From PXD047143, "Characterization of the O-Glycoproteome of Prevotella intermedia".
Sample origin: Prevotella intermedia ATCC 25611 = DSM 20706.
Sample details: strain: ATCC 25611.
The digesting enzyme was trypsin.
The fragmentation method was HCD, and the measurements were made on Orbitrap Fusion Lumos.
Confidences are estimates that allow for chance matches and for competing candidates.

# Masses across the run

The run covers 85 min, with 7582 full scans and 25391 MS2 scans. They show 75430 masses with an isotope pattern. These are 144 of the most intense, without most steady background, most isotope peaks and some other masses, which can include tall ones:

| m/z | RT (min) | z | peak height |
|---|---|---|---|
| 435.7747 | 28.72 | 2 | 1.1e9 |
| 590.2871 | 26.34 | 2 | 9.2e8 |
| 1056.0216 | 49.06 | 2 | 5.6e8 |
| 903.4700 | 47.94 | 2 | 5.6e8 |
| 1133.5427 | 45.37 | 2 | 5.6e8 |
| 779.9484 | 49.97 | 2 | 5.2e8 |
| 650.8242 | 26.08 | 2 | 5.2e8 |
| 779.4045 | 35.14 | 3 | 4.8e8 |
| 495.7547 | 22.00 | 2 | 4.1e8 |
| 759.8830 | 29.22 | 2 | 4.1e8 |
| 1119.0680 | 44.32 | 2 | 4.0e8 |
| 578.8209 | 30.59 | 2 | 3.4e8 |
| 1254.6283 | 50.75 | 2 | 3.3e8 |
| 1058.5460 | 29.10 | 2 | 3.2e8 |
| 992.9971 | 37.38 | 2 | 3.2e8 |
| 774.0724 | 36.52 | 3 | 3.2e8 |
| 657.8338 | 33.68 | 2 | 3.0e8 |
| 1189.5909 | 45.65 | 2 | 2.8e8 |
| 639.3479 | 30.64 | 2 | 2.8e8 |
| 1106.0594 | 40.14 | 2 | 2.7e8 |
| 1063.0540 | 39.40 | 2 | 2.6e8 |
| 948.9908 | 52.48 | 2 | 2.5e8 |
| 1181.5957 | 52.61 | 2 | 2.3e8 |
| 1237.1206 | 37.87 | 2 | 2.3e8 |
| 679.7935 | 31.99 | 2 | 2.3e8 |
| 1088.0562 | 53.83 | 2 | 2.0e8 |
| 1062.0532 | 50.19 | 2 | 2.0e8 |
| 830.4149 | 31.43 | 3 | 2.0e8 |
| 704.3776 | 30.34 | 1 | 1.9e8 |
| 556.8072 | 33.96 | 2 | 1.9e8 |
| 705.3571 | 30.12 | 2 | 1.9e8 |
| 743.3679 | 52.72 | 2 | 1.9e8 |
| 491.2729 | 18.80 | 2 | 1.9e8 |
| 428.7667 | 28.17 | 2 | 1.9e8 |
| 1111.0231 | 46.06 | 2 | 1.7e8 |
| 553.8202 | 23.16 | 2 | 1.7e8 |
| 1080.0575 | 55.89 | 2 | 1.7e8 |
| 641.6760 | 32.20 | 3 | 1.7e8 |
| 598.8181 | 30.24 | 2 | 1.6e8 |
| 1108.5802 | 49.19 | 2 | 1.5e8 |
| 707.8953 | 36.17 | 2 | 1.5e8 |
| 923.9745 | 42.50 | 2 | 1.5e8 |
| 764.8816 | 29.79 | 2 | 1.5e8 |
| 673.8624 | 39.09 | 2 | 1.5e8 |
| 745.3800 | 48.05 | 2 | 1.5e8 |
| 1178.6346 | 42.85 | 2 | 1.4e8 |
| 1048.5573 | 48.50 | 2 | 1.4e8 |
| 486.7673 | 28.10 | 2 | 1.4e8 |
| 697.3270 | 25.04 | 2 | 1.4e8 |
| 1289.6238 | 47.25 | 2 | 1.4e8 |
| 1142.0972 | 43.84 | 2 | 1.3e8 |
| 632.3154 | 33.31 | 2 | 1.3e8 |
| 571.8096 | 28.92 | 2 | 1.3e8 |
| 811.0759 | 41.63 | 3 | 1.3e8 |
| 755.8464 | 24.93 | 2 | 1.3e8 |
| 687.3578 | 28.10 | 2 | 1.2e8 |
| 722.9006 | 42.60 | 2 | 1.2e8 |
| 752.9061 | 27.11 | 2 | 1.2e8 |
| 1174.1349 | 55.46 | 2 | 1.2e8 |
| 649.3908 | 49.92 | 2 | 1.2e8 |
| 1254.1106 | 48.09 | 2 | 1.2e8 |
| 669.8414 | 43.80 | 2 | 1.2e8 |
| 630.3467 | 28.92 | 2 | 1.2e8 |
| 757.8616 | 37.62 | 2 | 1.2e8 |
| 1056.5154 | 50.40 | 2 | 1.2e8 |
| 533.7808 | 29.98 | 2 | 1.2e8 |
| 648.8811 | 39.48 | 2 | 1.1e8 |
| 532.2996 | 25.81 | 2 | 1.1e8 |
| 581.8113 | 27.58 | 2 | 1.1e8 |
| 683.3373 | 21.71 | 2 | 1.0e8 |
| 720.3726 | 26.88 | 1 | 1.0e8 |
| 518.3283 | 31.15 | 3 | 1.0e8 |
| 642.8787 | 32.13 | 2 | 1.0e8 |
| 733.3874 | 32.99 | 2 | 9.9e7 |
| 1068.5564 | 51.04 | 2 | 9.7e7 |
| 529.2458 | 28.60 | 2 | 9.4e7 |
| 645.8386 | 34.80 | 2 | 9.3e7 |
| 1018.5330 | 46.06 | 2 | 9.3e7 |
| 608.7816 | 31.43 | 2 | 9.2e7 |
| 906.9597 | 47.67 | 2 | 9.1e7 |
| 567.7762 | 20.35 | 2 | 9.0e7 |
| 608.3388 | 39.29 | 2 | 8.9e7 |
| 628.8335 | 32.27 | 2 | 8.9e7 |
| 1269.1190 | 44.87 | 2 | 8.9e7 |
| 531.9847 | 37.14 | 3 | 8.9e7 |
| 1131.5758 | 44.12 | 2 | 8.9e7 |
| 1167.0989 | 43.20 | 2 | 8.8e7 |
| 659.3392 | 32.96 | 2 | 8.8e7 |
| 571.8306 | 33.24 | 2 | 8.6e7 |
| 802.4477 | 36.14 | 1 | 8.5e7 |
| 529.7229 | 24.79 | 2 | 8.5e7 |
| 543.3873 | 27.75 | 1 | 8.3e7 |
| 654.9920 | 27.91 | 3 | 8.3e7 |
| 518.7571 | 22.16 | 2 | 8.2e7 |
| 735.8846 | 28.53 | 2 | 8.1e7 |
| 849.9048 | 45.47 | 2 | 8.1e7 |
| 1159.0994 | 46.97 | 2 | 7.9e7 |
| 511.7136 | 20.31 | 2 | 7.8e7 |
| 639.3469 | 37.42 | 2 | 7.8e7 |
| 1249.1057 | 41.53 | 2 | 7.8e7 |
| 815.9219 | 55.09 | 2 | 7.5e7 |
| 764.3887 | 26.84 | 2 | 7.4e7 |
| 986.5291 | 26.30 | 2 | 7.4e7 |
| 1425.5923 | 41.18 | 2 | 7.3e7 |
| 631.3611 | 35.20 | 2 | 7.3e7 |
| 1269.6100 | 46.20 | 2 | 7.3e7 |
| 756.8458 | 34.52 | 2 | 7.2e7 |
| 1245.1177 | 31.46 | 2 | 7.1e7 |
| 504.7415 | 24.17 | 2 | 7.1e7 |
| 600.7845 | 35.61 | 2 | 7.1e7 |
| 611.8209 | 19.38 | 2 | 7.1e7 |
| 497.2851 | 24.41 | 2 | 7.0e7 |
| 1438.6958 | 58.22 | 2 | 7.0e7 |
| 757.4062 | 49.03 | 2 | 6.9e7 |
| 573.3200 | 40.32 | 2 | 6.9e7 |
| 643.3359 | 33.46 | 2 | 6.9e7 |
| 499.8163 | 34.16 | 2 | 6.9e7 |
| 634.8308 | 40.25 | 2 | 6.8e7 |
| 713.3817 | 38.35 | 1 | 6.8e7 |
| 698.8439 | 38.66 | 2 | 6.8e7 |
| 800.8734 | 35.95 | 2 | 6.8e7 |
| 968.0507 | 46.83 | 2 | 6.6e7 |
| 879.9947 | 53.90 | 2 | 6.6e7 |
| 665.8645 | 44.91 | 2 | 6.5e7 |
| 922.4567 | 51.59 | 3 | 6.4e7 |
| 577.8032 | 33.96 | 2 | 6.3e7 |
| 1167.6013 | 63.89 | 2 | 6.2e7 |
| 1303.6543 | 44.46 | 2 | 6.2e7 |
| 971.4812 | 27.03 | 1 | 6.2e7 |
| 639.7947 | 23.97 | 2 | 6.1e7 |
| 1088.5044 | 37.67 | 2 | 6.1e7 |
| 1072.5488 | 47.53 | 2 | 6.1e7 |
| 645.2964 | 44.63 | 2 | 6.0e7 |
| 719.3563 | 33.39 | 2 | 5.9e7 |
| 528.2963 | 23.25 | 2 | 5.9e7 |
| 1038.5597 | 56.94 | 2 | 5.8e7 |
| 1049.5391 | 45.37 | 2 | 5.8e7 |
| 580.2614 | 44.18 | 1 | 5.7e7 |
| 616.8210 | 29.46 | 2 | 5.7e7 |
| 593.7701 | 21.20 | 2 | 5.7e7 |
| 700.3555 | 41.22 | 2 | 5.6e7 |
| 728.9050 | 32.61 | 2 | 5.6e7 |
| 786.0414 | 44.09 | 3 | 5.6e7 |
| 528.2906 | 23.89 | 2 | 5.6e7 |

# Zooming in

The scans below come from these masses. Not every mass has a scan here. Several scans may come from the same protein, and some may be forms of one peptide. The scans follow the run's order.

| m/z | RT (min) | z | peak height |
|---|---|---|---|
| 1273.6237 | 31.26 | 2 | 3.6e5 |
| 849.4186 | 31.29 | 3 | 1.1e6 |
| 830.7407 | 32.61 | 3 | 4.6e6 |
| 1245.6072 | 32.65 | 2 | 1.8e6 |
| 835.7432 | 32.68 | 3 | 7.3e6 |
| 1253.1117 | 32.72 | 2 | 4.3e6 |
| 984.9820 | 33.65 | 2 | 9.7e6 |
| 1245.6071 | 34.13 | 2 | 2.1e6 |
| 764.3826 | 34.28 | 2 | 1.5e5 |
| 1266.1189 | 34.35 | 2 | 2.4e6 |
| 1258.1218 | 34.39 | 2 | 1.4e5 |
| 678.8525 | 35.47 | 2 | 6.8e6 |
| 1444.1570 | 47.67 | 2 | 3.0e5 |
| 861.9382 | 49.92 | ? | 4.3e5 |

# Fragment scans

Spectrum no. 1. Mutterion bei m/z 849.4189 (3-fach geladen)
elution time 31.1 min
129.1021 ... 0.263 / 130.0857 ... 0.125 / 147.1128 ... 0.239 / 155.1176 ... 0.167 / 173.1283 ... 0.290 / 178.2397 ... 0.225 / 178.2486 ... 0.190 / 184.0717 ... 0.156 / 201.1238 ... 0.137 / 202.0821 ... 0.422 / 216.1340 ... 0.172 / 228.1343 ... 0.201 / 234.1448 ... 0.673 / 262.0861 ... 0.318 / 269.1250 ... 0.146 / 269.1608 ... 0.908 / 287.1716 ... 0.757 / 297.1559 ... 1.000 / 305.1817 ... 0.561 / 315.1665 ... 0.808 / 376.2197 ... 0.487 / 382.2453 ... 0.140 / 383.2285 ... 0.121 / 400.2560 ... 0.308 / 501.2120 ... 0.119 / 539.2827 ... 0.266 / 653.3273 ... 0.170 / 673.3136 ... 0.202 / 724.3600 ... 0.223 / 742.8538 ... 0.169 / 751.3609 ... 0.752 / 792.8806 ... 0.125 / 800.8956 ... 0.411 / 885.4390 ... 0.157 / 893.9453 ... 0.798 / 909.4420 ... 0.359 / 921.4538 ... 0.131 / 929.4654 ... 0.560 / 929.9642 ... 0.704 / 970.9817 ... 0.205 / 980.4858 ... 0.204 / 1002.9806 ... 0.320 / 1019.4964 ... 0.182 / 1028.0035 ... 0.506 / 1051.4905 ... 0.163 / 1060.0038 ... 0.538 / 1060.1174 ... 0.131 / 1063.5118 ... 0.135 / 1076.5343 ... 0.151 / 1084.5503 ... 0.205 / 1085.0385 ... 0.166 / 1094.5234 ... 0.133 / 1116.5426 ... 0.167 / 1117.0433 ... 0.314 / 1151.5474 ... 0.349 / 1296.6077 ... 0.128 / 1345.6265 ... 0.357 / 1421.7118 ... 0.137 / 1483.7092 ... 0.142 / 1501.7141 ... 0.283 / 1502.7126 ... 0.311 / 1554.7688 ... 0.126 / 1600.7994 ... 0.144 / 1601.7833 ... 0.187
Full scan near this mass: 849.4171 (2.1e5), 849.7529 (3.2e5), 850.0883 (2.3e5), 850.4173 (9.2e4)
Matches:
* GGSIINM[Oxidation]ASVVGVH[Carbamidomethyl]GNAGQANYAASK (probable)
Source protein: 3-oxoacyl-[acyl-carrier-protein] reductase (fabG, A0A0H5BA35)
Annotation: y1+ +K at 147.1128, y2+ +S at 234.1448, y3+ +A at 305.1817, y4+ +A at 376.2197, y5+ +Y at 539.2827, y6+ +N at 653.3273, y7+ +A at 724.3600, y9+ +GQ at 909.4420, y10+ +A at 980.4858, y11+ +N at 1094.5234, y12+ +G at 1151.5474, y13+ +H[Carbamidomethyl] at 1345.6265, y13++ at 673.3136, y15+ +GV at 1501.7141, y15++ at 751.3609, y16++ +V at 800.8956, y18++ +SV at 893.9453, y19++ +A at 929.4654, y20++ +M[Oxidation] at 1002.9806, y21++ +N at 1060.0038, y22++ +I at 1116.5426, b3+ +GGS at 202.0821, b4+ +I at 315.1665, y1-H2O+ at 129.1021, y1-NH3+ at 130.0857, y2-H2O+ at 216.1340, y3-H2O+ at 287.1716, y15-H2O+ at 1483.7092, y15-NH3++ at 742.8538, y18-NH3++ at 885.4390, y20-CH4SO++ at 970.9817, y21-CH4SO++ at 1028.0035, y21-NH3++ at 1051.4905, b3-H2O+ at 184.0717, b4-H2O+ at 297.1559, b12-H2O+ at 1084.5503, internal-SI-CO at 173.1283, internal-SI at 201.1238, internal-IN at 228.1343, internal-NM[Oxidation] at 262.0861, y19++ iso1 at 929.9642, y22++ iso1 at 1117.0433, y15+ iso1 at 1502.7126

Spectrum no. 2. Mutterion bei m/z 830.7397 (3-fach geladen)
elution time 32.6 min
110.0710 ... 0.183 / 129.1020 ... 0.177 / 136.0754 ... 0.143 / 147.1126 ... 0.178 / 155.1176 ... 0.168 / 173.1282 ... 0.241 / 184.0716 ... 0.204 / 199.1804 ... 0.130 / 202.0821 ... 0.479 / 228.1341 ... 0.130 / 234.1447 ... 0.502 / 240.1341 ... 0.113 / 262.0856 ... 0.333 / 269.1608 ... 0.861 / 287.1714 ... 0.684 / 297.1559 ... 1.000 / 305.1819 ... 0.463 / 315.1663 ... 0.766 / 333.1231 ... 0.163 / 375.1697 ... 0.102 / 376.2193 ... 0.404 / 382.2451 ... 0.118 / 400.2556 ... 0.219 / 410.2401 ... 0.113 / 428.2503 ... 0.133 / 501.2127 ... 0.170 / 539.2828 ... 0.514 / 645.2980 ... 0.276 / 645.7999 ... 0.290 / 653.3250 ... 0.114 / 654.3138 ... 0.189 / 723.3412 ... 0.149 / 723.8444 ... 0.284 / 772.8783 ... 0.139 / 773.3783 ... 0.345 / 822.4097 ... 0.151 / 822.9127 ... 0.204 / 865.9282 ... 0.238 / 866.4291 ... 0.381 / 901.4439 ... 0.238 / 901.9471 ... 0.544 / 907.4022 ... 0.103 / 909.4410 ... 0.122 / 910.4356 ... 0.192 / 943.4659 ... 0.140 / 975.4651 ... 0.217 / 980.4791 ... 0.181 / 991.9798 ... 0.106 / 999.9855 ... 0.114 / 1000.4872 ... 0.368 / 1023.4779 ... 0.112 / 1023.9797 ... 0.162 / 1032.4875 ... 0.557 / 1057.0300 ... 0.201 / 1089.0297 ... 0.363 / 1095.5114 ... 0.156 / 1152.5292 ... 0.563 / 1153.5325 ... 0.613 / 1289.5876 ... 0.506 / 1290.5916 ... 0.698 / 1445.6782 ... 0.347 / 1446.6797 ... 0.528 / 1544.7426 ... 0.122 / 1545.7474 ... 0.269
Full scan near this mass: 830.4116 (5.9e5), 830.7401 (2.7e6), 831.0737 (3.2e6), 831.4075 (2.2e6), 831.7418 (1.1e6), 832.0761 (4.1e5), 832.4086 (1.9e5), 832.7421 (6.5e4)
Against scan 1, this peptide measures about 56.04 Da lighter. Recurring here: that scan's y1+, y2+, y3+, y4+, y5+, y6+, y9+ and y10+. Moved by the same mass, divided by the ion's charge: that scan's y12+ to 1095.5114 (y11+ here), y13+ to 1289.5876, y13++ to 645.2980, y15+ to 1445.6782, y15++ to 723.3412.
Matches:
* GGSIINM[Oxidation]ASVVGVHGN[Deamidated]AGQANYAASK (probable)
Source protein: 3-oxoacyl-[acyl-carrier-protein] reductase (fabG, A0A0H5BA35)
Annotation: y1+ +K at 147.1126, y2+ +S at 234.1447, y3+ +A at 305.1819, y4+ +A at 376.2193, y5+ +Y at 539.2828, y6+ +N at 653.3250, y9+ +GQA at 909.4410, y10+ +A at 980.4791, y11+ +N[Deamidated] at 1095.5114, y12+ +G at 1152.5292, y13+ +H at 1289.5876, y13++ at 645.2980, y15+ +GV at 1445.6782, y15++ at 723.3412, y16+ +V at 1544.7426, y16++ at 772.8783, y17++ +V at 822.4097, y18++ +S at 865.9282, y19++ +A at 901.4439, b3+ +GGS at 202.0821, b4+ +I at 315.1663, b5+ +I at 428.2503, y1-H2O+ at 129.1020, y3-H2O+ at 287.1714, y21-NH3++ at 1023.4779, b3-H2O+ at 184.0716, b4-H2O+ at 297.1559, b5-H2O+ at 410.2401, b20-H2O++ at 910.4356, a5+ at 400.2556, internal-IN at 228.1341, internal-NM[Oxidation] at 262.0856, internal-NM[Oxidation]A at 333.1231, internal-INM[Oxidation] at 375.1697, imm. H at 110.0710, imm. Y at 136.0754, y13++ iso1 at 645.7999, y17++ iso1 at 822.9127, y18++ iso1 at 866.4291, y21-NH3++ iso1 at 1023.9797, y12+ iso1 at 1153.5325, y13+ iso1 at 1290.5916, y15+ iso1 at 1446.6797

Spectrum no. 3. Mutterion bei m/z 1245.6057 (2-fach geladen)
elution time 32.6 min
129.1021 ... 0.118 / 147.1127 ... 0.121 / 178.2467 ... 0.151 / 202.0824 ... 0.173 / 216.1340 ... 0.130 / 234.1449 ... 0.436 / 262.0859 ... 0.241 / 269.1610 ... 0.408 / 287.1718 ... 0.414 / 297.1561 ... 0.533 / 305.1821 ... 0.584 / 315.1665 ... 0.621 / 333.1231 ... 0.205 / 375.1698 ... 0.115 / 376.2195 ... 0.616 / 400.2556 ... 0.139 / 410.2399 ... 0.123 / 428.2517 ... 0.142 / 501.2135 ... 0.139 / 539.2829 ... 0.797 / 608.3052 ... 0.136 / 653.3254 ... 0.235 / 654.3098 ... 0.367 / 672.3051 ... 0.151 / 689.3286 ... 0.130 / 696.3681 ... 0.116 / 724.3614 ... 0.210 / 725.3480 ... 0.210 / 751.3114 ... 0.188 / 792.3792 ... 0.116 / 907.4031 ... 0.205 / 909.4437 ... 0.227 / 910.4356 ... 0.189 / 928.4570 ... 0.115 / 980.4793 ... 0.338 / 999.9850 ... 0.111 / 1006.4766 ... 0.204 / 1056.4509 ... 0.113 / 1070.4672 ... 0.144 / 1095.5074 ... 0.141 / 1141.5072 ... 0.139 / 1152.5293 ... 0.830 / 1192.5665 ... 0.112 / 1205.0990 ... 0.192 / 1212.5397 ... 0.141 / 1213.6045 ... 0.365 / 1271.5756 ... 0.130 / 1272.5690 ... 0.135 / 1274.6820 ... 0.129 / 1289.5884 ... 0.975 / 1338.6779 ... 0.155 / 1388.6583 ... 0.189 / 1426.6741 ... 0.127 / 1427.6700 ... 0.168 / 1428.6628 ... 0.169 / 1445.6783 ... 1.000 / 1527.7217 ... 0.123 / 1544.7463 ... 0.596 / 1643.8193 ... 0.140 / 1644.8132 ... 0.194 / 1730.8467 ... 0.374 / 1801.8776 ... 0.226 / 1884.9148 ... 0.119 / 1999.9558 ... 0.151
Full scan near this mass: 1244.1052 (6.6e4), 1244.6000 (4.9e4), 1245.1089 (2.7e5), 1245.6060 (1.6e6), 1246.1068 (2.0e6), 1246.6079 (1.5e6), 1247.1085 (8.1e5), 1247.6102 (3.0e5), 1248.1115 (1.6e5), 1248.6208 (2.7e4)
The same neutral mass as scan 2, at another charge and at about the same time. The peaks in common include scan 2's y6+, y9+, y10+, y11+, y12+, y13+, y15+ and y16+.
Matches:
* GGSIINM[Oxidation]ASVVGVHGN[Deamidated]AGQANYAASK (probable)
* GGSIINM[Oxidation]ASVVGVHGNAGQAN[Deamidated]YAASK (outside chance)
Source protein: 3-oxoacyl-[acyl-carrier-protein] reductase (fabG, A0A0H5BA35)
Annotation (top candidate): y1+ +K at 147.1127, y2+ +S at 234.1449, y3+ +A at 305.1821, y4+ +A at 376.2195, y5+ +Y at 539.2829, y6+ +N at 653.3254, y7+ +A at 724.3614, y9+ +GQ at 909.4437, y10+ +A at 980.4793, y11+ +N[Deamidated] at 1095.5074, y12+ +G at 1152.5293, y13+ +H at 1289.5884, y14+ +V at 1388.6583, y15+ +G at 1445.6783, y16+ +V at 1544.7463, y17+ +V at 1643.8193, y18+ +S at 1730.8467, y19+ +A at 1801.8776, b3+ +GGS at 202.0824, b4+ +I at 315.1665, b5+ +I at 428.2517, b7+ +NM[Oxidation] at 689.3286, b14+ at 1338.6779, y1-H2O+ at 129.1021, y2-H2O+ at 216.1340, y3-H2O+ at 287.1718, y13-H2O+ at 1271.5756, y13-NH3+ at 1272.5690, y15-H2O+ at 1427.6700, y15-NH3+ at 1428.6628, y16-NH3+ at 1527.7217, y20-CH4SO+ at 1884.9148, b4-H2O+ at 297.1561, b5-H2O+ at 410.2399, b7-NH3+ at 672.3051, b8-CH4SO+ at 696.3681, b10-H2O+ at 928.4570, b14-CH4SO+ at 1274.6820, b20-H2O++ at 910.4356, a5+ at 400.2556, p-CH4SO++ at 1213.6045, internal-NM[Oxidation] at 262.0859, internal-NM[Oxidation]A at 333.1231, internal-INM[Oxidation] at 375.1698, y17+ iso1 at 1644.8132

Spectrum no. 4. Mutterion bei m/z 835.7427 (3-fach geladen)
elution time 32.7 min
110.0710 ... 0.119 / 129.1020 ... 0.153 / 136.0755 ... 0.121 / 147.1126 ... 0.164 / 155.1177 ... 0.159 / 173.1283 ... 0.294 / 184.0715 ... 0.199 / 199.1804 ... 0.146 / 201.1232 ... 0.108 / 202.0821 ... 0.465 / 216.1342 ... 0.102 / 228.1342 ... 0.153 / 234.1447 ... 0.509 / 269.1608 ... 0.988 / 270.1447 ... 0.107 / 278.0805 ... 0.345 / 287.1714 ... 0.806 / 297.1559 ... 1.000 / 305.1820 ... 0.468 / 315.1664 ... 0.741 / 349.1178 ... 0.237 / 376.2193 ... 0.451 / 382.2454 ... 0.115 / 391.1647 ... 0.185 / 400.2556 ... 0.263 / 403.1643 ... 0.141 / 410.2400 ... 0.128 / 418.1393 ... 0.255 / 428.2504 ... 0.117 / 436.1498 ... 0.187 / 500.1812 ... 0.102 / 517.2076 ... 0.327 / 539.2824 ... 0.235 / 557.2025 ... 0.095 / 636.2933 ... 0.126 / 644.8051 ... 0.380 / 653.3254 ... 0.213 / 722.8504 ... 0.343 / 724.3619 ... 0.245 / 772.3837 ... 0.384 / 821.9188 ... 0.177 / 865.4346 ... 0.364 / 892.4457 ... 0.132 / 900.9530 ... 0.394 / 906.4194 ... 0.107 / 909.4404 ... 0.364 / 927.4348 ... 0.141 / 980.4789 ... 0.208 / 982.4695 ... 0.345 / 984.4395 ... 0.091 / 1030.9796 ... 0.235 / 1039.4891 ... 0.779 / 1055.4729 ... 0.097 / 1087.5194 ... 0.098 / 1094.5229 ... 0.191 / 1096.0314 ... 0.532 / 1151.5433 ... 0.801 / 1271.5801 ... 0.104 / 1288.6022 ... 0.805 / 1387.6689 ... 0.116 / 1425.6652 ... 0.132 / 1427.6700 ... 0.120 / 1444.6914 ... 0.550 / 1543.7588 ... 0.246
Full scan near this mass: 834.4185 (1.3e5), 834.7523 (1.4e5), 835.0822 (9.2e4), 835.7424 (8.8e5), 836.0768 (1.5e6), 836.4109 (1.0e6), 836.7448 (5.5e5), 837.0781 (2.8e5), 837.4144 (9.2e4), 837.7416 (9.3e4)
Against scan 1, the neutral mass is about 41.03 Da lighter. The peaks in common include scan 1's y4+, y5+, y6+, y7+, y9+, y10+, y11+ and y12+. Shifted by that mass, divided by the ion's charge: that scan's y20++ to 982.4695, y21++ to 1039.4891, y22++ to 1096.0314.
Matches:
* GGSIINM[Dioxidation]ASVVGVHGNAGQANYAASK (probable)
Source protein: 3-oxoacyl-[acyl-carrier-protein] reductase (fabG, A0A0H5BA35)
Annotation: y1+ +K at 147.1126, y2+ +S at 234.1447, y3+ +A at 305.1820, y4+ +A at 376.2193, y5+ +Y at 539.2824, y5++ at 270.1447, y6+ +N at 653.3254, y7+ +A at 724.3619, y9+ +GQ at 909.4404, y10+ +A at 980.4789, y11+ +N at 1094.5229, y12+ +G at 1151.5433, y13+ +H at 1288.6022, y13++ at 644.8051, y14+ +V at 1387.6689, y15+ +G at 1444.6914, y15++ at 722.8504, y16+ +V at 1543.7588, y16++ at 772.3837, y17++ +V at 821.9188, y18++ +S at 865.4346, y19++ +A at 900.9530, y20++ +M[Dioxidation] at 982.4695, y21++ +N at 1039.4891, y22++ +I at 1096.0314, b3+ +GGS at 202.0821, b4+ +I at 315.1664, b5+ +I at 428.2504, y1-H2O+ at 129.1020, y2-H2O+ at 216.1342, y3-H2O+ at 287.1714, y6-NH3+ at 636.2933, y13-NH3+ at 1271.5801, y15-NH3+ at 1427.6700, y19-NH3++ at 892.4457, y21-NH3++ at 1030.9796, y22-NH3++ at 1087.5194, b3-H2O+ at 184.0715, b4-H2O+ at 297.1559, b5-H2O+ at 410.2400, a5+ at 400.2556, internal-SI-CO at 173.1283, internal-SI at 201.1232, internal-IN at 228.1342, internal-NM[Dioxidation] at 278.0805, internal-NM[Dioxidation]A at 349.1178, internal-INM[Dioxidation] at 391.1647, internal-NM[Dioxidation]AS at 436.1498, imm. H at 110.0710, imm. Y at 136.0755

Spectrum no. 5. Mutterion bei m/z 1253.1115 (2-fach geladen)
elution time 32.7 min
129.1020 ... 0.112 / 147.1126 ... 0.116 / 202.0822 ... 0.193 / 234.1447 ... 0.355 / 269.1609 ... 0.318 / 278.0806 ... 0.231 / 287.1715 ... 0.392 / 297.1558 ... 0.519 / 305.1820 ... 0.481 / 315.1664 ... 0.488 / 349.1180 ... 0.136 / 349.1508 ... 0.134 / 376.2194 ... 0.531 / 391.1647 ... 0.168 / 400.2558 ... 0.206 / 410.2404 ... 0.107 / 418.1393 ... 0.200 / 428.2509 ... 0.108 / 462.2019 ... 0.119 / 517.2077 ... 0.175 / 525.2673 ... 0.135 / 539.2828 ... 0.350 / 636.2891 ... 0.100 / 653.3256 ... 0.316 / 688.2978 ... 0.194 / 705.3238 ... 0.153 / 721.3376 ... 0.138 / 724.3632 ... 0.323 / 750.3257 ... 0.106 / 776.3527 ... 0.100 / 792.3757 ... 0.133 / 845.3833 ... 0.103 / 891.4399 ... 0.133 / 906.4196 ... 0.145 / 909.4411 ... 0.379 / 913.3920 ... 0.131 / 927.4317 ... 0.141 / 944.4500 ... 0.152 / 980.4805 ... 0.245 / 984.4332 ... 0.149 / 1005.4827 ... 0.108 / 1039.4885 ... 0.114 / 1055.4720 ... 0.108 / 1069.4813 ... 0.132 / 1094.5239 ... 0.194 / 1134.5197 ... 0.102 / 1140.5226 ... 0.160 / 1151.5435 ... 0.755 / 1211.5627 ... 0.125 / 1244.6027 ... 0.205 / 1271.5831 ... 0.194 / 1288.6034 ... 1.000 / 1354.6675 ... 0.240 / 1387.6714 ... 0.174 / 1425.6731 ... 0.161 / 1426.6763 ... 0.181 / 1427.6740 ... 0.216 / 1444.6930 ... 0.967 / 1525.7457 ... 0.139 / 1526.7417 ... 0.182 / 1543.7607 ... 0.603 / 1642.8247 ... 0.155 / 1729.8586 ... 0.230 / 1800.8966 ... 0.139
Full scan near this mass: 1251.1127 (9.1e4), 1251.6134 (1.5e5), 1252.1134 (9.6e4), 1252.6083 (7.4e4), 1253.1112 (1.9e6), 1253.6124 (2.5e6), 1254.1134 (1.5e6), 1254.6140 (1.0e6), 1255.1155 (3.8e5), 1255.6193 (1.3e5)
The same neutral mass as scan 4, at another charge and at about the same time. Shared peaks include that scan's y10+, y11+, y12+, y13+, y14+, y15+, y16+ and y21++.
Matches:
* GGSIINM[Dioxidation]ASVVGVHGNAGQANYAASK (probable)
Source protein: 3-oxoacyl-[acyl-carrier-protein] reductase (fabG, A0A0H5BA35)
Annotation: y1+ +K at 147.1126, y2+ +S at 234.1447, y3+ +A at 305.1820, y4+ +A at 376.2194, y5+ +Y at 539.2828, y6+ +N at 653.3256, y7+ +A at 724.3632, y9+ +GQ at 909.4411, y10+ +A at 980.4805, y11+ +N at 1094.5239, y12+ +G at 1151.5435, y13+ +H at 1288.6034, y14+ +V at 1387.6714, y15+ +G at 1444.6930, y16+ +V at 1543.7607, y17+ +V at 1642.8247, y18+ +S at 1729.8586, y19+ +A at 1800.8966, y21++ +NM[Dioxidation] at 1039.4885, b3+ +GGS at 202.0822, b4+ +I at 315.1664, b5+ +I at 428.2509, b7+ +NM[Dioxidation] at 705.3238, b14+ at 1354.6675, b16+ +GN at 1525.7457, b19++ +AGQ at 891.4399, y1-H2O+ at 129.1020, y3-H2O+ at 287.1715, y12-NH3+ at 1134.5197, y13-NH3+ at 1271.5831, y15-H2O+ at 1426.6763, y15-NH3+ at 1427.6740, y16-NH3+ at 1526.7417, b4-H2O+ at 297.1558, b5-H2O+ at 410.2404, b6-NH3+ at 525.2673, b7-NH3+ at 688.2978, b9-H2O+ at 845.3833, b10-H2O+ at 944.4500, a5+ at 400.2558, p-NH3++ at 1244.6027, internal-NM[Dioxidation] at 278.0806, internal-NM[Dioxidation]A at 349.1180, internal-ANY at 349.1508, internal-INM[Dioxidation] at 391.1647, internal-INM[Dioxidation]A at 462.2019

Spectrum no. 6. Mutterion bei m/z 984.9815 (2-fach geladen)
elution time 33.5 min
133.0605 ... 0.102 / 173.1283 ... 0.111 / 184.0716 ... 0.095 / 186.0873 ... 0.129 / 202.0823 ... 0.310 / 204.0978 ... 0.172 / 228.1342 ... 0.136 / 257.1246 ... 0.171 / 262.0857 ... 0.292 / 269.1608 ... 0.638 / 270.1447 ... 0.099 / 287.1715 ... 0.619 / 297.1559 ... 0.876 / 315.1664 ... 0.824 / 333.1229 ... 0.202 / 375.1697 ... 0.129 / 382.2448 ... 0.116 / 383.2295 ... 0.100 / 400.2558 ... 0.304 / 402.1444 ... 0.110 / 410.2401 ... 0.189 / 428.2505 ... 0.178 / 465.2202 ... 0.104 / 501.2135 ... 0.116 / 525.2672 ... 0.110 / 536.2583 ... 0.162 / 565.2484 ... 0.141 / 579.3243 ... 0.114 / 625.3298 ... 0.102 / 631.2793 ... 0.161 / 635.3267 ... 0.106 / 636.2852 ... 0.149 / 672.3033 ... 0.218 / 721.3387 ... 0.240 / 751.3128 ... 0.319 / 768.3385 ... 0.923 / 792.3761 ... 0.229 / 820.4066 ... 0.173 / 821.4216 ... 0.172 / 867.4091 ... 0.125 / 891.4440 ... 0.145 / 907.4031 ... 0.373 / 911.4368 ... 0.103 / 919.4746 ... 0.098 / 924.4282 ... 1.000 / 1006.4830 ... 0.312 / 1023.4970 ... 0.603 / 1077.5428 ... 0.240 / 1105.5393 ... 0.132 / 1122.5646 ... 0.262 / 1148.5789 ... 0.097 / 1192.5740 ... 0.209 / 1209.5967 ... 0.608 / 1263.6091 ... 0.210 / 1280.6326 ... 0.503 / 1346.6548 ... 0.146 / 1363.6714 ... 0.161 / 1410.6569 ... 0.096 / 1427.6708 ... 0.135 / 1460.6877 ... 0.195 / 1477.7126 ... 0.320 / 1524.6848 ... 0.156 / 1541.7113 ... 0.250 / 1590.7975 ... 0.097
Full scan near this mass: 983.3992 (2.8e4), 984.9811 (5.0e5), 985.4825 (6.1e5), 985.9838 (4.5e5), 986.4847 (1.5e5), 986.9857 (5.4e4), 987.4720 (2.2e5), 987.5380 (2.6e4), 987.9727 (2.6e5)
Against scan 1, this peptide measures about 577.29 Da lighter. Shared peaks include that scan's b3+ and b4+. Moved by the same mass: scan 1's y13+ to 768.3385 (y8+ here), y15+ to 924.4282 (y10+ here).
Matches:
* GGSIINM[Oxidation]ASVVGVHGNAGQAN (secure)
Source protein: 3-oxoacyl-[acyl-carrier-protein] reductase (fabG, A0A0H5BA35)
Annotation: y1+ +N at 133.0605, y2+ +A at 204.0978, y7+ at 631.2793, y8+ +H at 768.3385, y9+ +V at 867.4091, y10+ +G at 924.4282, y11+ +V at 1023.4970, y12+ +V at 1122.5646, y13+ +S at 1209.5967, y14+ +A at 1280.6326, y15+ +M[Oxidation] at 1427.6708, y16+ +N at 1541.7113, b3+ +GGS at 202.0823, b4+ +I at 315.1664, b5+ +I at 428.2505, y2-H2O+ at 186.0873, y8-NH3+ at 751.3128, y10-NH3+ at 907.4031, y12-NH3+ at 1105.5393, y13-NH3+ at 1192.5740, y14-NH3+ at 1263.6091, y15-CH4SO+ at 1363.6714, y16-CH4SO+ at 1477.7126, y16-NH3+ at 1524.6848, y17-CH4SO+ at 1590.7975, b3-H2O+ at 184.0716, b4-H2O+ at 297.1559, b5-H2O+ at 410.2401, b6-NH3+ at 525.2672, b7-CH4SO+ at 625.3298, b7-NH3+ at 672.3033, a4+ at 287.1715, a5+ at 400.2558, internal-IN at 228.1342, internal-AGQ at 257.1246, internal-NM[Oxidation] at 262.0857, internal-NM[Oxidation]A at 333.1229, internal-INM[Oxidation] at 375.1697

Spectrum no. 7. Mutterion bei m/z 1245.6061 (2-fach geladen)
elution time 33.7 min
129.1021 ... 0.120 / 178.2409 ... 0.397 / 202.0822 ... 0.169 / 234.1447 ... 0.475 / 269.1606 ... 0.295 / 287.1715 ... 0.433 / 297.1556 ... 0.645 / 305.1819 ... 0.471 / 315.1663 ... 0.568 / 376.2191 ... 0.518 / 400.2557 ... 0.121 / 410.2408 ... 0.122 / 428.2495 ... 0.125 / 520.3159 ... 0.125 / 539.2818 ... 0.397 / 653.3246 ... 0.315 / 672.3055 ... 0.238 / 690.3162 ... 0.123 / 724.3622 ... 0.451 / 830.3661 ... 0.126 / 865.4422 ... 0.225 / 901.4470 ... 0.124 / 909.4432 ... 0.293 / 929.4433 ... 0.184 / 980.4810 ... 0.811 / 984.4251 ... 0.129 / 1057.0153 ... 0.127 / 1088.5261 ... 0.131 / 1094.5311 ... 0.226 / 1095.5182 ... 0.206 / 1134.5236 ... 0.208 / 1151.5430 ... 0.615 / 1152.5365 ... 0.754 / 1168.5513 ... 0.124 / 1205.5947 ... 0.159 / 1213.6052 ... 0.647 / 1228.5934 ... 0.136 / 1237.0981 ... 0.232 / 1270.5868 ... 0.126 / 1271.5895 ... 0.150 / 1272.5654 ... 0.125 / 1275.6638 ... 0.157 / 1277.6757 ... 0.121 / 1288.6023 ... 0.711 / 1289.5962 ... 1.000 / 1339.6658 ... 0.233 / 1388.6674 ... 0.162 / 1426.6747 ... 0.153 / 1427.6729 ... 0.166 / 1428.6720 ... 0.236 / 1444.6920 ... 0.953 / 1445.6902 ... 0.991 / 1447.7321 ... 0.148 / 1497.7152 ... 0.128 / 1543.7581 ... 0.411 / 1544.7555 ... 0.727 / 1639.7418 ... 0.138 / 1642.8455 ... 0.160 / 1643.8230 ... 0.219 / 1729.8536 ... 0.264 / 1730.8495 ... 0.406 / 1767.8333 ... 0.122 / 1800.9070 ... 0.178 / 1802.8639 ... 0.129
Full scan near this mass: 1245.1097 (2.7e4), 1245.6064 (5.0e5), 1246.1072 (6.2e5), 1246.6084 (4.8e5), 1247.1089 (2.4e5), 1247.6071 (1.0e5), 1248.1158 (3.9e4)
The same neutral mass as scan 2, at another charge. A modification may sit on another residue here, which would move the fragments between the two sites. The peaks in common include that scan's b5+, y2+, y3+, y4+, y5+, y6+, y9+ and y10+.
Matches:
* GGSIIN[Deamidated]M[Oxidation]ASVVGVHGNAGQANYAASK (secure)
Source protein: 3-oxoacyl-[acyl-carrier-protein] reductase (fabG, A0A0H5BA35)
Annotation: y2+ +SK at 234.1447, y3+ +A at 305.1819, y4+ +A at 376.2191, y5+ +Y at 539.2818, y6+ +N at 653.3246, y7+ +A at 724.3622, y9+ +GQ at 909.4432, y10+ +A at 980.4810, y11+ +N at 1094.5311, y12+ +G at 1151.5430, y13+ +H at 1288.6023, y15+ +GV at 1444.6920, y16+ +V at 1543.7581, y18+ +SV at 1729.8536, y18++ at 865.4422, y19+ +A at 1800.9070, y22++ +IN[Deamidated]M[Oxidation] at 1088.5261, b3+ +GGS at 202.0822, b4+ +I at 315.1663, b5+ +I at 428.2495, b7+ +N[Deamidated]M[Oxidation] at 690.3162, b14+ at 1339.6658, y1-H2O+ at 129.1021, y3-H2O+ at 287.1715, y12-NH3+ at 1134.5236, y13-H2O+ at 1270.5868, y15-H2O+ at 1426.6747, y15-NH3+ at 1427.6729, b4-H2O+ at 297.1556, b5-H2O+ at 410.2408, b7-H2O+ at 672.3055, b9-H2O+ at 830.3661, b10-H2O+ at 929.4433, b14-CH4SO+ at 1275.6638, a5+ at 400.2557, p-CH4SO++ at 1213.6052, p-NH3++ at 1237.0981, y12+ iso1 at 1152.5365, y13-H2O+ iso1 at 1271.5895, y13+ iso1 at 1289.5962, y15-NH3+ iso1 at 1428.6720, y15+ iso1 at 1445.6902, y16+ iso1 at 1544.7555, y18+ iso1 at 1730.8495

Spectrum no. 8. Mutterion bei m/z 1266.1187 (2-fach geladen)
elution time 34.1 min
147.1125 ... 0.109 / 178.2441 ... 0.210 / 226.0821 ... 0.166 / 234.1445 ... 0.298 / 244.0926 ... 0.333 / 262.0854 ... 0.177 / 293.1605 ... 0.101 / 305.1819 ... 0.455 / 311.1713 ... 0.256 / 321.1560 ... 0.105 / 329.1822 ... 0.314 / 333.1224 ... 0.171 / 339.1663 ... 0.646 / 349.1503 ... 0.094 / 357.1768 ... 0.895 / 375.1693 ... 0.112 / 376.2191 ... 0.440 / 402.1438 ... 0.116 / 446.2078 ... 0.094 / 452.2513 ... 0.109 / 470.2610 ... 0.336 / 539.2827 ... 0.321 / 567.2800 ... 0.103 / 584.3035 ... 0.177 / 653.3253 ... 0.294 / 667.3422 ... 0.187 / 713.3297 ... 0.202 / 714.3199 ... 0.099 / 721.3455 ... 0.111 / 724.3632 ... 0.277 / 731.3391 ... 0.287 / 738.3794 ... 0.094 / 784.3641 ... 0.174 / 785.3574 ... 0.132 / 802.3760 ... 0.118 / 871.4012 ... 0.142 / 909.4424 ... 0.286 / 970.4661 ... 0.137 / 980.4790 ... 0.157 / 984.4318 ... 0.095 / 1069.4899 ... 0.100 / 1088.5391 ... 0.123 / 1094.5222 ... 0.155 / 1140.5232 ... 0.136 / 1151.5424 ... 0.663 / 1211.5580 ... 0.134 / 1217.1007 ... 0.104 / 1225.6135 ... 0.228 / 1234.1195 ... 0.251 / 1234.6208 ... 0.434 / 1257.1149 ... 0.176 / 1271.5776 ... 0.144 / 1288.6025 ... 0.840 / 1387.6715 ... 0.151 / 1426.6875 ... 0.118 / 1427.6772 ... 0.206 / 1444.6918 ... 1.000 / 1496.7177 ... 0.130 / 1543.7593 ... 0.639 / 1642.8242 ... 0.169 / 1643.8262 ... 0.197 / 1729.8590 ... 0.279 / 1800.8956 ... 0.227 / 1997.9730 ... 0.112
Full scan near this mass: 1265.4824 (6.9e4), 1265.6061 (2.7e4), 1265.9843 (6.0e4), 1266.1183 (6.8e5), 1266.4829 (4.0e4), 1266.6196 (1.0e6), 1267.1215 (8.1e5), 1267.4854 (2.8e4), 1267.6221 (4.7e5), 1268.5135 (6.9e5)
Compared with scan 1, the neutral mass is about 15.01 Da lighter. Recurring here: scan 1's y4+, y5+, y6+, y7+, y9+, y10+, y11+ and y12+.
Matches:
* [Acetyl]-GGSIINM[Oxidation]ASVVGVHGNAGQANYAASK (probable)
Source protein: 3-oxoacyl-[acyl-carrier-protein] reductase (fabG, A0A0H5BA35)
Annotation: y1+ +K at 147.1125, y2+ +S at 234.1445, y3+ +A at 305.1819, y4+ +A at 376.2191, y5+ +Y at 539.2827, y6+ +N at 653.3253, y7+ +A at 724.3632, y9+ +GQ at 909.4424, y10+ +A at 980.4790, y11+ +N at 1094.5222, y12+ +G at 1151.5424, y13+ +H at 1288.6025, y14+ +V at 1387.6715, y15+ +G at 1444.6918, y16+ +V at 1543.7593, y17+ +V at 1642.8242, y18+ +S at 1729.8590, y19+ +A at 1800.8956, b3+ +[Acetyl]-GGS at 244.0926, b4+ +I at 357.1768, b5+ +I at 470.2610, b6+ +N at 584.3035, b7+ +M[Oxidation] at 731.3391, b8+ +A at 802.3760, y13-NH3+ at 1271.5776, y15-H2O+ at 1426.6875, y15-NH3+ at 1427.6772, y21-CH4SO+ at 1997.9730, b3-H2O+ at 226.0821, b4-H2O+ at 339.1663, b5-H2O+ at 452.2513, b6-NH3+ at 567.2800, b7-CH4SO+ at 667.3422, b7-H2O+ at 713.3297, b8-CH4SO+ at 738.3794, b8-H2O+ at 784.3641, b9-H2O+ at 871.4012, b10-H2O+ at 970.4661, b13-H2O+ at 1225.6135, a4+ at 329.1822, p-CH4SO++ at 1234.1195, p-H2O++ at 1257.1149, internal-NM[Oxidation] at 262.0854, internal-NM[Oxidation]A at 333.1224, internal-ANY at 349.1503, internal-INM[Oxidation] at 375.1693, internal-INM[Oxidation]A at 446.2078, p-CH4SO++ iso1 at 1234.6208, y17+ iso1 at 1643.8262

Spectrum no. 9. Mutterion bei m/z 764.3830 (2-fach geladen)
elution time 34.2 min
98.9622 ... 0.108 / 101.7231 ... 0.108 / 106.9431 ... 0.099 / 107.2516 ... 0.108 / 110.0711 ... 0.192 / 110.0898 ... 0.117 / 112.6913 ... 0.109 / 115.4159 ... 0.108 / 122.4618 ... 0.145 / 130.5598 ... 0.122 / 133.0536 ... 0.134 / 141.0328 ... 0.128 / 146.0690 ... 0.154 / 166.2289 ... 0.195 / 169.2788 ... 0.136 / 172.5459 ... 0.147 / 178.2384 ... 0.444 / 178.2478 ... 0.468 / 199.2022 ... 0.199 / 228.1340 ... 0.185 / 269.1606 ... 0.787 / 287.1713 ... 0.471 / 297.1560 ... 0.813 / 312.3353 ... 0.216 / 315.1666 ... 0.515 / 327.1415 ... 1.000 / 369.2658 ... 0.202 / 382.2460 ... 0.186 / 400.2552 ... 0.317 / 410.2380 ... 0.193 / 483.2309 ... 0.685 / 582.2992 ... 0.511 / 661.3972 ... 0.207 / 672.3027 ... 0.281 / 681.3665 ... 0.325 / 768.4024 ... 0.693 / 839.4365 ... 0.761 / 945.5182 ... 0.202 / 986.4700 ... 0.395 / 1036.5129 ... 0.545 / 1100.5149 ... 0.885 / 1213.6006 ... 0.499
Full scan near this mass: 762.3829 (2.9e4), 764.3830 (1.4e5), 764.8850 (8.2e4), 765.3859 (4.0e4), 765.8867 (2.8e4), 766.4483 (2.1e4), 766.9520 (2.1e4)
Compared with scan 6, this peptide measures about 441.20 Da lighter. Recurring here: that scan's b4+. Shifted by that mass: scan 6's y8+ to 327.1415 (y3+ here), y10+ to 483.2309 (y5+ here), y11+ to 582.2992 (y6+ here), y12+ to 681.3665 (y7+ here), y13+ to 768.4024 (y8+ here).
Matches:
* GGSIINM[Oxidation]ASVVGVHGN (secure)
Source protein: 3-oxoacyl-[acyl-carrier-protein] reductase (fabG, A0A0H5BA35)
Annotation: y3+ +HGN at 327.1415, y5+ +GV at 483.2309, y6+ +V at 582.2992, y7+ +V at 681.3665, y8+ +S at 768.4024, y9+ +A at 839.4365, y10+ +M[Oxidation] at 986.4700, y11+ +N at 1100.5149, y12+ +I at 1213.6006, b4+ at 315.1666, y11-CH4SO+ at 1036.5129, b4-H2O+ at 297.1560, b5-H2O+ at 410.2380, b7-NH3+ at 672.3027, a4+ at 287.1713, internal-IN at 228.1340, imm. H at 110.0711

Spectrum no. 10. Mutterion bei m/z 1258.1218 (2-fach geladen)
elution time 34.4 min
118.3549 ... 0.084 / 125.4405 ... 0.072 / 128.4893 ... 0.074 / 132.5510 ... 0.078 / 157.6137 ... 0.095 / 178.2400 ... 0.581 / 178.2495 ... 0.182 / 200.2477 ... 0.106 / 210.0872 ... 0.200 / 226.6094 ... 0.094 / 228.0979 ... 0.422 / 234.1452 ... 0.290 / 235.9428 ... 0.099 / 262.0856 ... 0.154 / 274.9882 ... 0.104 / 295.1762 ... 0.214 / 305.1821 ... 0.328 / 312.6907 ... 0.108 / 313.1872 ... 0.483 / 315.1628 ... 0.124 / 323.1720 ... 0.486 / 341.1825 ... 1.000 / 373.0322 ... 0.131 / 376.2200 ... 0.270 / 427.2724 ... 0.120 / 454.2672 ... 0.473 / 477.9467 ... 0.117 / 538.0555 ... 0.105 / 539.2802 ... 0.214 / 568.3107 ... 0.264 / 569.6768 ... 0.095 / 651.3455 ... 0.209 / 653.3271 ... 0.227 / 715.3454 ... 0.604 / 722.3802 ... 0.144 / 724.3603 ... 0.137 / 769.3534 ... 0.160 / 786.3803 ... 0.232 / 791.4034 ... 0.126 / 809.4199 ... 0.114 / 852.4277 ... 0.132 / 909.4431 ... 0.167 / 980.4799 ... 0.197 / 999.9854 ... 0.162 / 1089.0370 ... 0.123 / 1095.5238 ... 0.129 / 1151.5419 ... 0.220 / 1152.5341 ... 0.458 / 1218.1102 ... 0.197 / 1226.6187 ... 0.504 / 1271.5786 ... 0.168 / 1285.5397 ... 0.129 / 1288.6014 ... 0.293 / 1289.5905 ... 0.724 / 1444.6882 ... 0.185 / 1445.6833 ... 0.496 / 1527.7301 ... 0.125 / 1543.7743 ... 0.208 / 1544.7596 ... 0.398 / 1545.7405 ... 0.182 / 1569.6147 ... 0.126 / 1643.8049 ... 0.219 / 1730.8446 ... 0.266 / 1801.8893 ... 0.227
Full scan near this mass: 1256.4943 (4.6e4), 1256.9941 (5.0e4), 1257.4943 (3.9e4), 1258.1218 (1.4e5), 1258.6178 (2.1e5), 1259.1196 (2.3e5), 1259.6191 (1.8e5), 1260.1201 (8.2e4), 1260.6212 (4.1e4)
Compared with scan 1, this peptide measures about 31.01 Da lighter. Recurring here: that scan's y3+, y4+, y5+, y6+, y7+, y9+, y10+ and y12+.
Matches:
* [Delta:H(2)C(2)]-GGSIINM[Oxidation]ASVVGVHGNAGQANYAASK (probable)
Source protein: 3-oxoacyl-[acyl-carrier-protein] reductase (fabG, A0A0H5BA35)
Annotation: y2+ +SK at 234.1452, y3+ +A at 305.1821, y4+ +A at 376.2200, y5+ +Y at 539.2802, y6+ +N at 653.3271, y7+ +A at 724.3603, y8+ +Q at 852.4277, y9+ +G at 909.4431, y10+ +A at 980.4799, y12+ +GN at 1151.5419, y13+ +H at 1288.6014, y15+ +GV at 1444.6882, y16+ +V at 1543.7743, b3+ +[Delta:H(2)C(2)]-GGS at 228.0979, b4+ +I at 341.1825, b5+ +I at 454.2672, b6+ +N at 568.3107, b7+ +M[Oxidation] at 715.3454, b8+ +A at 786.3803, y13-NH3+ at 1271.5786, b3-H2O+ at 210.0872, b4-H2O+ at 323.1720, b7-CH4SO+ at 651.3455, b8-CH4SO+ at 722.3802, b8-NH3+ at 769.3534, b9-CH4SO+ at 809.4199, a4+ at 313.1872, internal-NM[Oxidation] at 262.0856

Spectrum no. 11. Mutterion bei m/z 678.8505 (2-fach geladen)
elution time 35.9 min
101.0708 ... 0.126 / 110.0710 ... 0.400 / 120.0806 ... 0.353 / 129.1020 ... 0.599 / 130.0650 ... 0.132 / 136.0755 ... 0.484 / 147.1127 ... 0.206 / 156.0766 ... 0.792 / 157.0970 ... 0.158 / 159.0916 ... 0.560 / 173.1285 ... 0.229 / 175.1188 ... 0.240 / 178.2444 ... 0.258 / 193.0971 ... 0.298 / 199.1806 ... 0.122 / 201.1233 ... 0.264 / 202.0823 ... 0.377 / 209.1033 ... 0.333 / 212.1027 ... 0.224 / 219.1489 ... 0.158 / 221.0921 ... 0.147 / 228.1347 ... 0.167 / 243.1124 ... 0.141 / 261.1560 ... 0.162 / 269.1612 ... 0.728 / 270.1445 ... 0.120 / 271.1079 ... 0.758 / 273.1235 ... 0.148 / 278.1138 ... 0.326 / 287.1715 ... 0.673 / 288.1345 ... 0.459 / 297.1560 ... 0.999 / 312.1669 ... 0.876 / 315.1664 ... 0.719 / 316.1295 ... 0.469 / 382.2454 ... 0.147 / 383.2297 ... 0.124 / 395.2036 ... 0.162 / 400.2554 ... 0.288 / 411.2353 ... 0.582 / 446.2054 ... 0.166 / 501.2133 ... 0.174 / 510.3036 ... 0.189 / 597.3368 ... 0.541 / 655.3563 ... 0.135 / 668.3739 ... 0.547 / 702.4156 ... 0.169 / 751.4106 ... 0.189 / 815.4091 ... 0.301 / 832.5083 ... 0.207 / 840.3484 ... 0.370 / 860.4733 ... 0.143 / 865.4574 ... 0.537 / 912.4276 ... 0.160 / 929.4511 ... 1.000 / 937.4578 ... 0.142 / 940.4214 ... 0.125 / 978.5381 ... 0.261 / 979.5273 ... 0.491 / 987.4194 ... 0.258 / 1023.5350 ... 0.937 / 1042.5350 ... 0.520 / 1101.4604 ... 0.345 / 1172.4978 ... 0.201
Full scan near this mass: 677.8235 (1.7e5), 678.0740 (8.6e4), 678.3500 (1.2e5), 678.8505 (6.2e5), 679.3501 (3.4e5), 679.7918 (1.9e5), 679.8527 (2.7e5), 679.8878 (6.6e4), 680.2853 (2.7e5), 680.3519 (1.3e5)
Relative to scan 9, this peptide measures about 171.07 Da lighter. Shared peaks include that scan's b4+. Shifted by that mass: scan 9's y3+ to 156.0766 (y1+ here), y5+ to 312.1669 (y3+ here), y6+ to 411.2353 (y4+ here), y7+ to 510.3036 (y5+ here), y8+ to 597.3368 (y6+ here).
Matches:
* GGSIINM[Oxidation]ASVVGVH (secure)
Source protein: 3-oxoacyl-[acyl-carrier-protein] reductase (fabG, A0A0H5BA35)
Annotation: y1+ +H at 156.0766, y3+ +GV at 312.1669, y4+ +V at 411.2353, y5+ +V at 510.3036, y6+ +S at 597.3368, y7+ +A at 668.3739, y8+ +M[Oxidation] at 815.4091, y9+ +N at 929.4511, y10+ +I at 1042.5350, b3+ +GGS at 202.0823, b4+ +I at 315.1664, y8-CH4SO+ at 751.4106, y9-CH4SO+ at 865.4574, y9-NH3+ at 912.4276, y10-CH4SO+ at 978.5381, b4-H2O+ at 297.1560, a4+ at 287.1715, internal-INM[Oxidation]A at 446.2054, imm. H at 110.0710

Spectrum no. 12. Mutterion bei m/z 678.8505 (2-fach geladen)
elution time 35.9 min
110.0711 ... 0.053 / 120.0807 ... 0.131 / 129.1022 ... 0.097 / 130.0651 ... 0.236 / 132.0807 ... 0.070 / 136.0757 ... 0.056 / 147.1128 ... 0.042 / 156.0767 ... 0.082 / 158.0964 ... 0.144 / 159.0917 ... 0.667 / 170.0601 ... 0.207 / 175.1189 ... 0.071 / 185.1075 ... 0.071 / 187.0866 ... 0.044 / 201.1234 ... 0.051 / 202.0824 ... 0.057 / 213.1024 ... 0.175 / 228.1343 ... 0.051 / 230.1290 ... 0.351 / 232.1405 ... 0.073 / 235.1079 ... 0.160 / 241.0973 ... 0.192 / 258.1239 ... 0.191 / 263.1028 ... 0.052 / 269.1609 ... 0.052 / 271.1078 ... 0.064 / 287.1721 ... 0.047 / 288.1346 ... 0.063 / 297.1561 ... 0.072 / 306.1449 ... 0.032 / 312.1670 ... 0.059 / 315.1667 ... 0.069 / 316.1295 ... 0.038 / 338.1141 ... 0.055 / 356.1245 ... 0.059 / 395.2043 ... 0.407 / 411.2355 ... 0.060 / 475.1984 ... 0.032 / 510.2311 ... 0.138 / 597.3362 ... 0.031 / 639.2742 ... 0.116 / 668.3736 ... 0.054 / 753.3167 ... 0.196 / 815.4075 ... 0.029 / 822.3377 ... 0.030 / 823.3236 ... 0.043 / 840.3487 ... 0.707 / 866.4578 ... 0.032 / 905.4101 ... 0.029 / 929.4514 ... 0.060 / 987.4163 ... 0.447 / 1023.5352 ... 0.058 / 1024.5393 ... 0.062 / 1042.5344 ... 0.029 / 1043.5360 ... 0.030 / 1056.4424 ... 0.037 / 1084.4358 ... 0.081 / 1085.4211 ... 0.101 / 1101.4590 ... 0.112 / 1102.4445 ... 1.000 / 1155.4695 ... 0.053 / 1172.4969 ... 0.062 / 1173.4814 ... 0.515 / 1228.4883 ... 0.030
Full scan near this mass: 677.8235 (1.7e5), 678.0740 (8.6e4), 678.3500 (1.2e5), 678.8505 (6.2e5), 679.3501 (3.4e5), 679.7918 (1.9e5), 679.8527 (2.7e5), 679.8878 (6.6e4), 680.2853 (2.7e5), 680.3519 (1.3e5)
Same precursor as scan 11 and at about the same time. The peaks in common include that scan's y1+, y3+, y4+, y6+, y7+, y8+, y9+ and y10+.
Matches:
* GGSIINM[Oxidation]ASVVGVH (probable)
Source protein: 3-oxoacyl-[acyl-carrier-protein] reductase (fabG, A0A0H5BA35)
Annotation: y1+ +H at 156.0767, y3+ +GV at 312.1670, y4+ +V at 411.2355, y6+ +SV at 597.3362, y7+ +A at 668.3736, y8+ +M[Oxidation] at 815.4075, y9+ +N at 929.4514, y10+ +I at 1042.5344, b3+ +GGS at 202.0824, b4+ +I at 315.1667, b4-H2O+ at 297.1561, a4+ at 287.1721, imm. H at 110.0711, y10+ iso1 at 1043.5360

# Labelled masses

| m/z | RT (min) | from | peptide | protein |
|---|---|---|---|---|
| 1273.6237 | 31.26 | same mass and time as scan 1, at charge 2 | GGSIINM[Oxidation]ASVVGVH[Carbamidomethyl]GNAGQANYAASK | fabG |
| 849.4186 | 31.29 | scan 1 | GGSIINM[Oxidation]ASVVGVH[Carbamidomethyl]GNAGQANYAASK | fabG |
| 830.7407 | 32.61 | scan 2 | GGSIINM[Oxidation]ASVVGVHGN[Deamidated]AGQANYAASK | fabG |
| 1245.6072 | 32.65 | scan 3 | GGSIINM[Oxidation]ASVVGVHGN[Deamidated]AGQANYAASK (site uncertain) | fabG |
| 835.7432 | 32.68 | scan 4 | GGSIINM[Dioxidation]ASVVGVHGNAGQANYAASK | fabG |
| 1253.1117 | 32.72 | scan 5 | GGSIINM[Dioxidation]ASVVGVHGNAGQANYAASK | fabG |
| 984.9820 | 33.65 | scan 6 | GGSIINM[Oxidation]ASVVGVHGNAGQAN | fabG |
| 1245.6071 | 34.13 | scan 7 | GGSIIN[Deamidated]M[Oxidation]ASVVGVHGNAGQANYAASK | fabG |
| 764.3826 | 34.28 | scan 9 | GGSIINM[Oxidation]ASVVGVHGN | fabG |
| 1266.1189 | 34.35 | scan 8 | [Acetyl]-GGSIINM[Oxidation]ASVVGVHGNAGQANYAASK | fabG |
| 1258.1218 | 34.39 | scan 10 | [Delta:H(2)C(2)]-GGSIINM[Oxidation]ASVVGVHGNAGQANYAASK | fabG |
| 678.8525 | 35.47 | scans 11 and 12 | GGSIINM[Oxidation]ASVVGVH | fabG |
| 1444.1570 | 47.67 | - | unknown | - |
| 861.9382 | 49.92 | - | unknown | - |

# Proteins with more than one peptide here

- Scans 1, 2, 3, 4, 5, 6, 7, 8, 9, 10, 11 and 12: 4 peptides of 3-oxoacyl-[acyl-carrier-protein] reductase (fabG, A0A0H5BA35). These scans cover residues 135-160 of its 248 residues.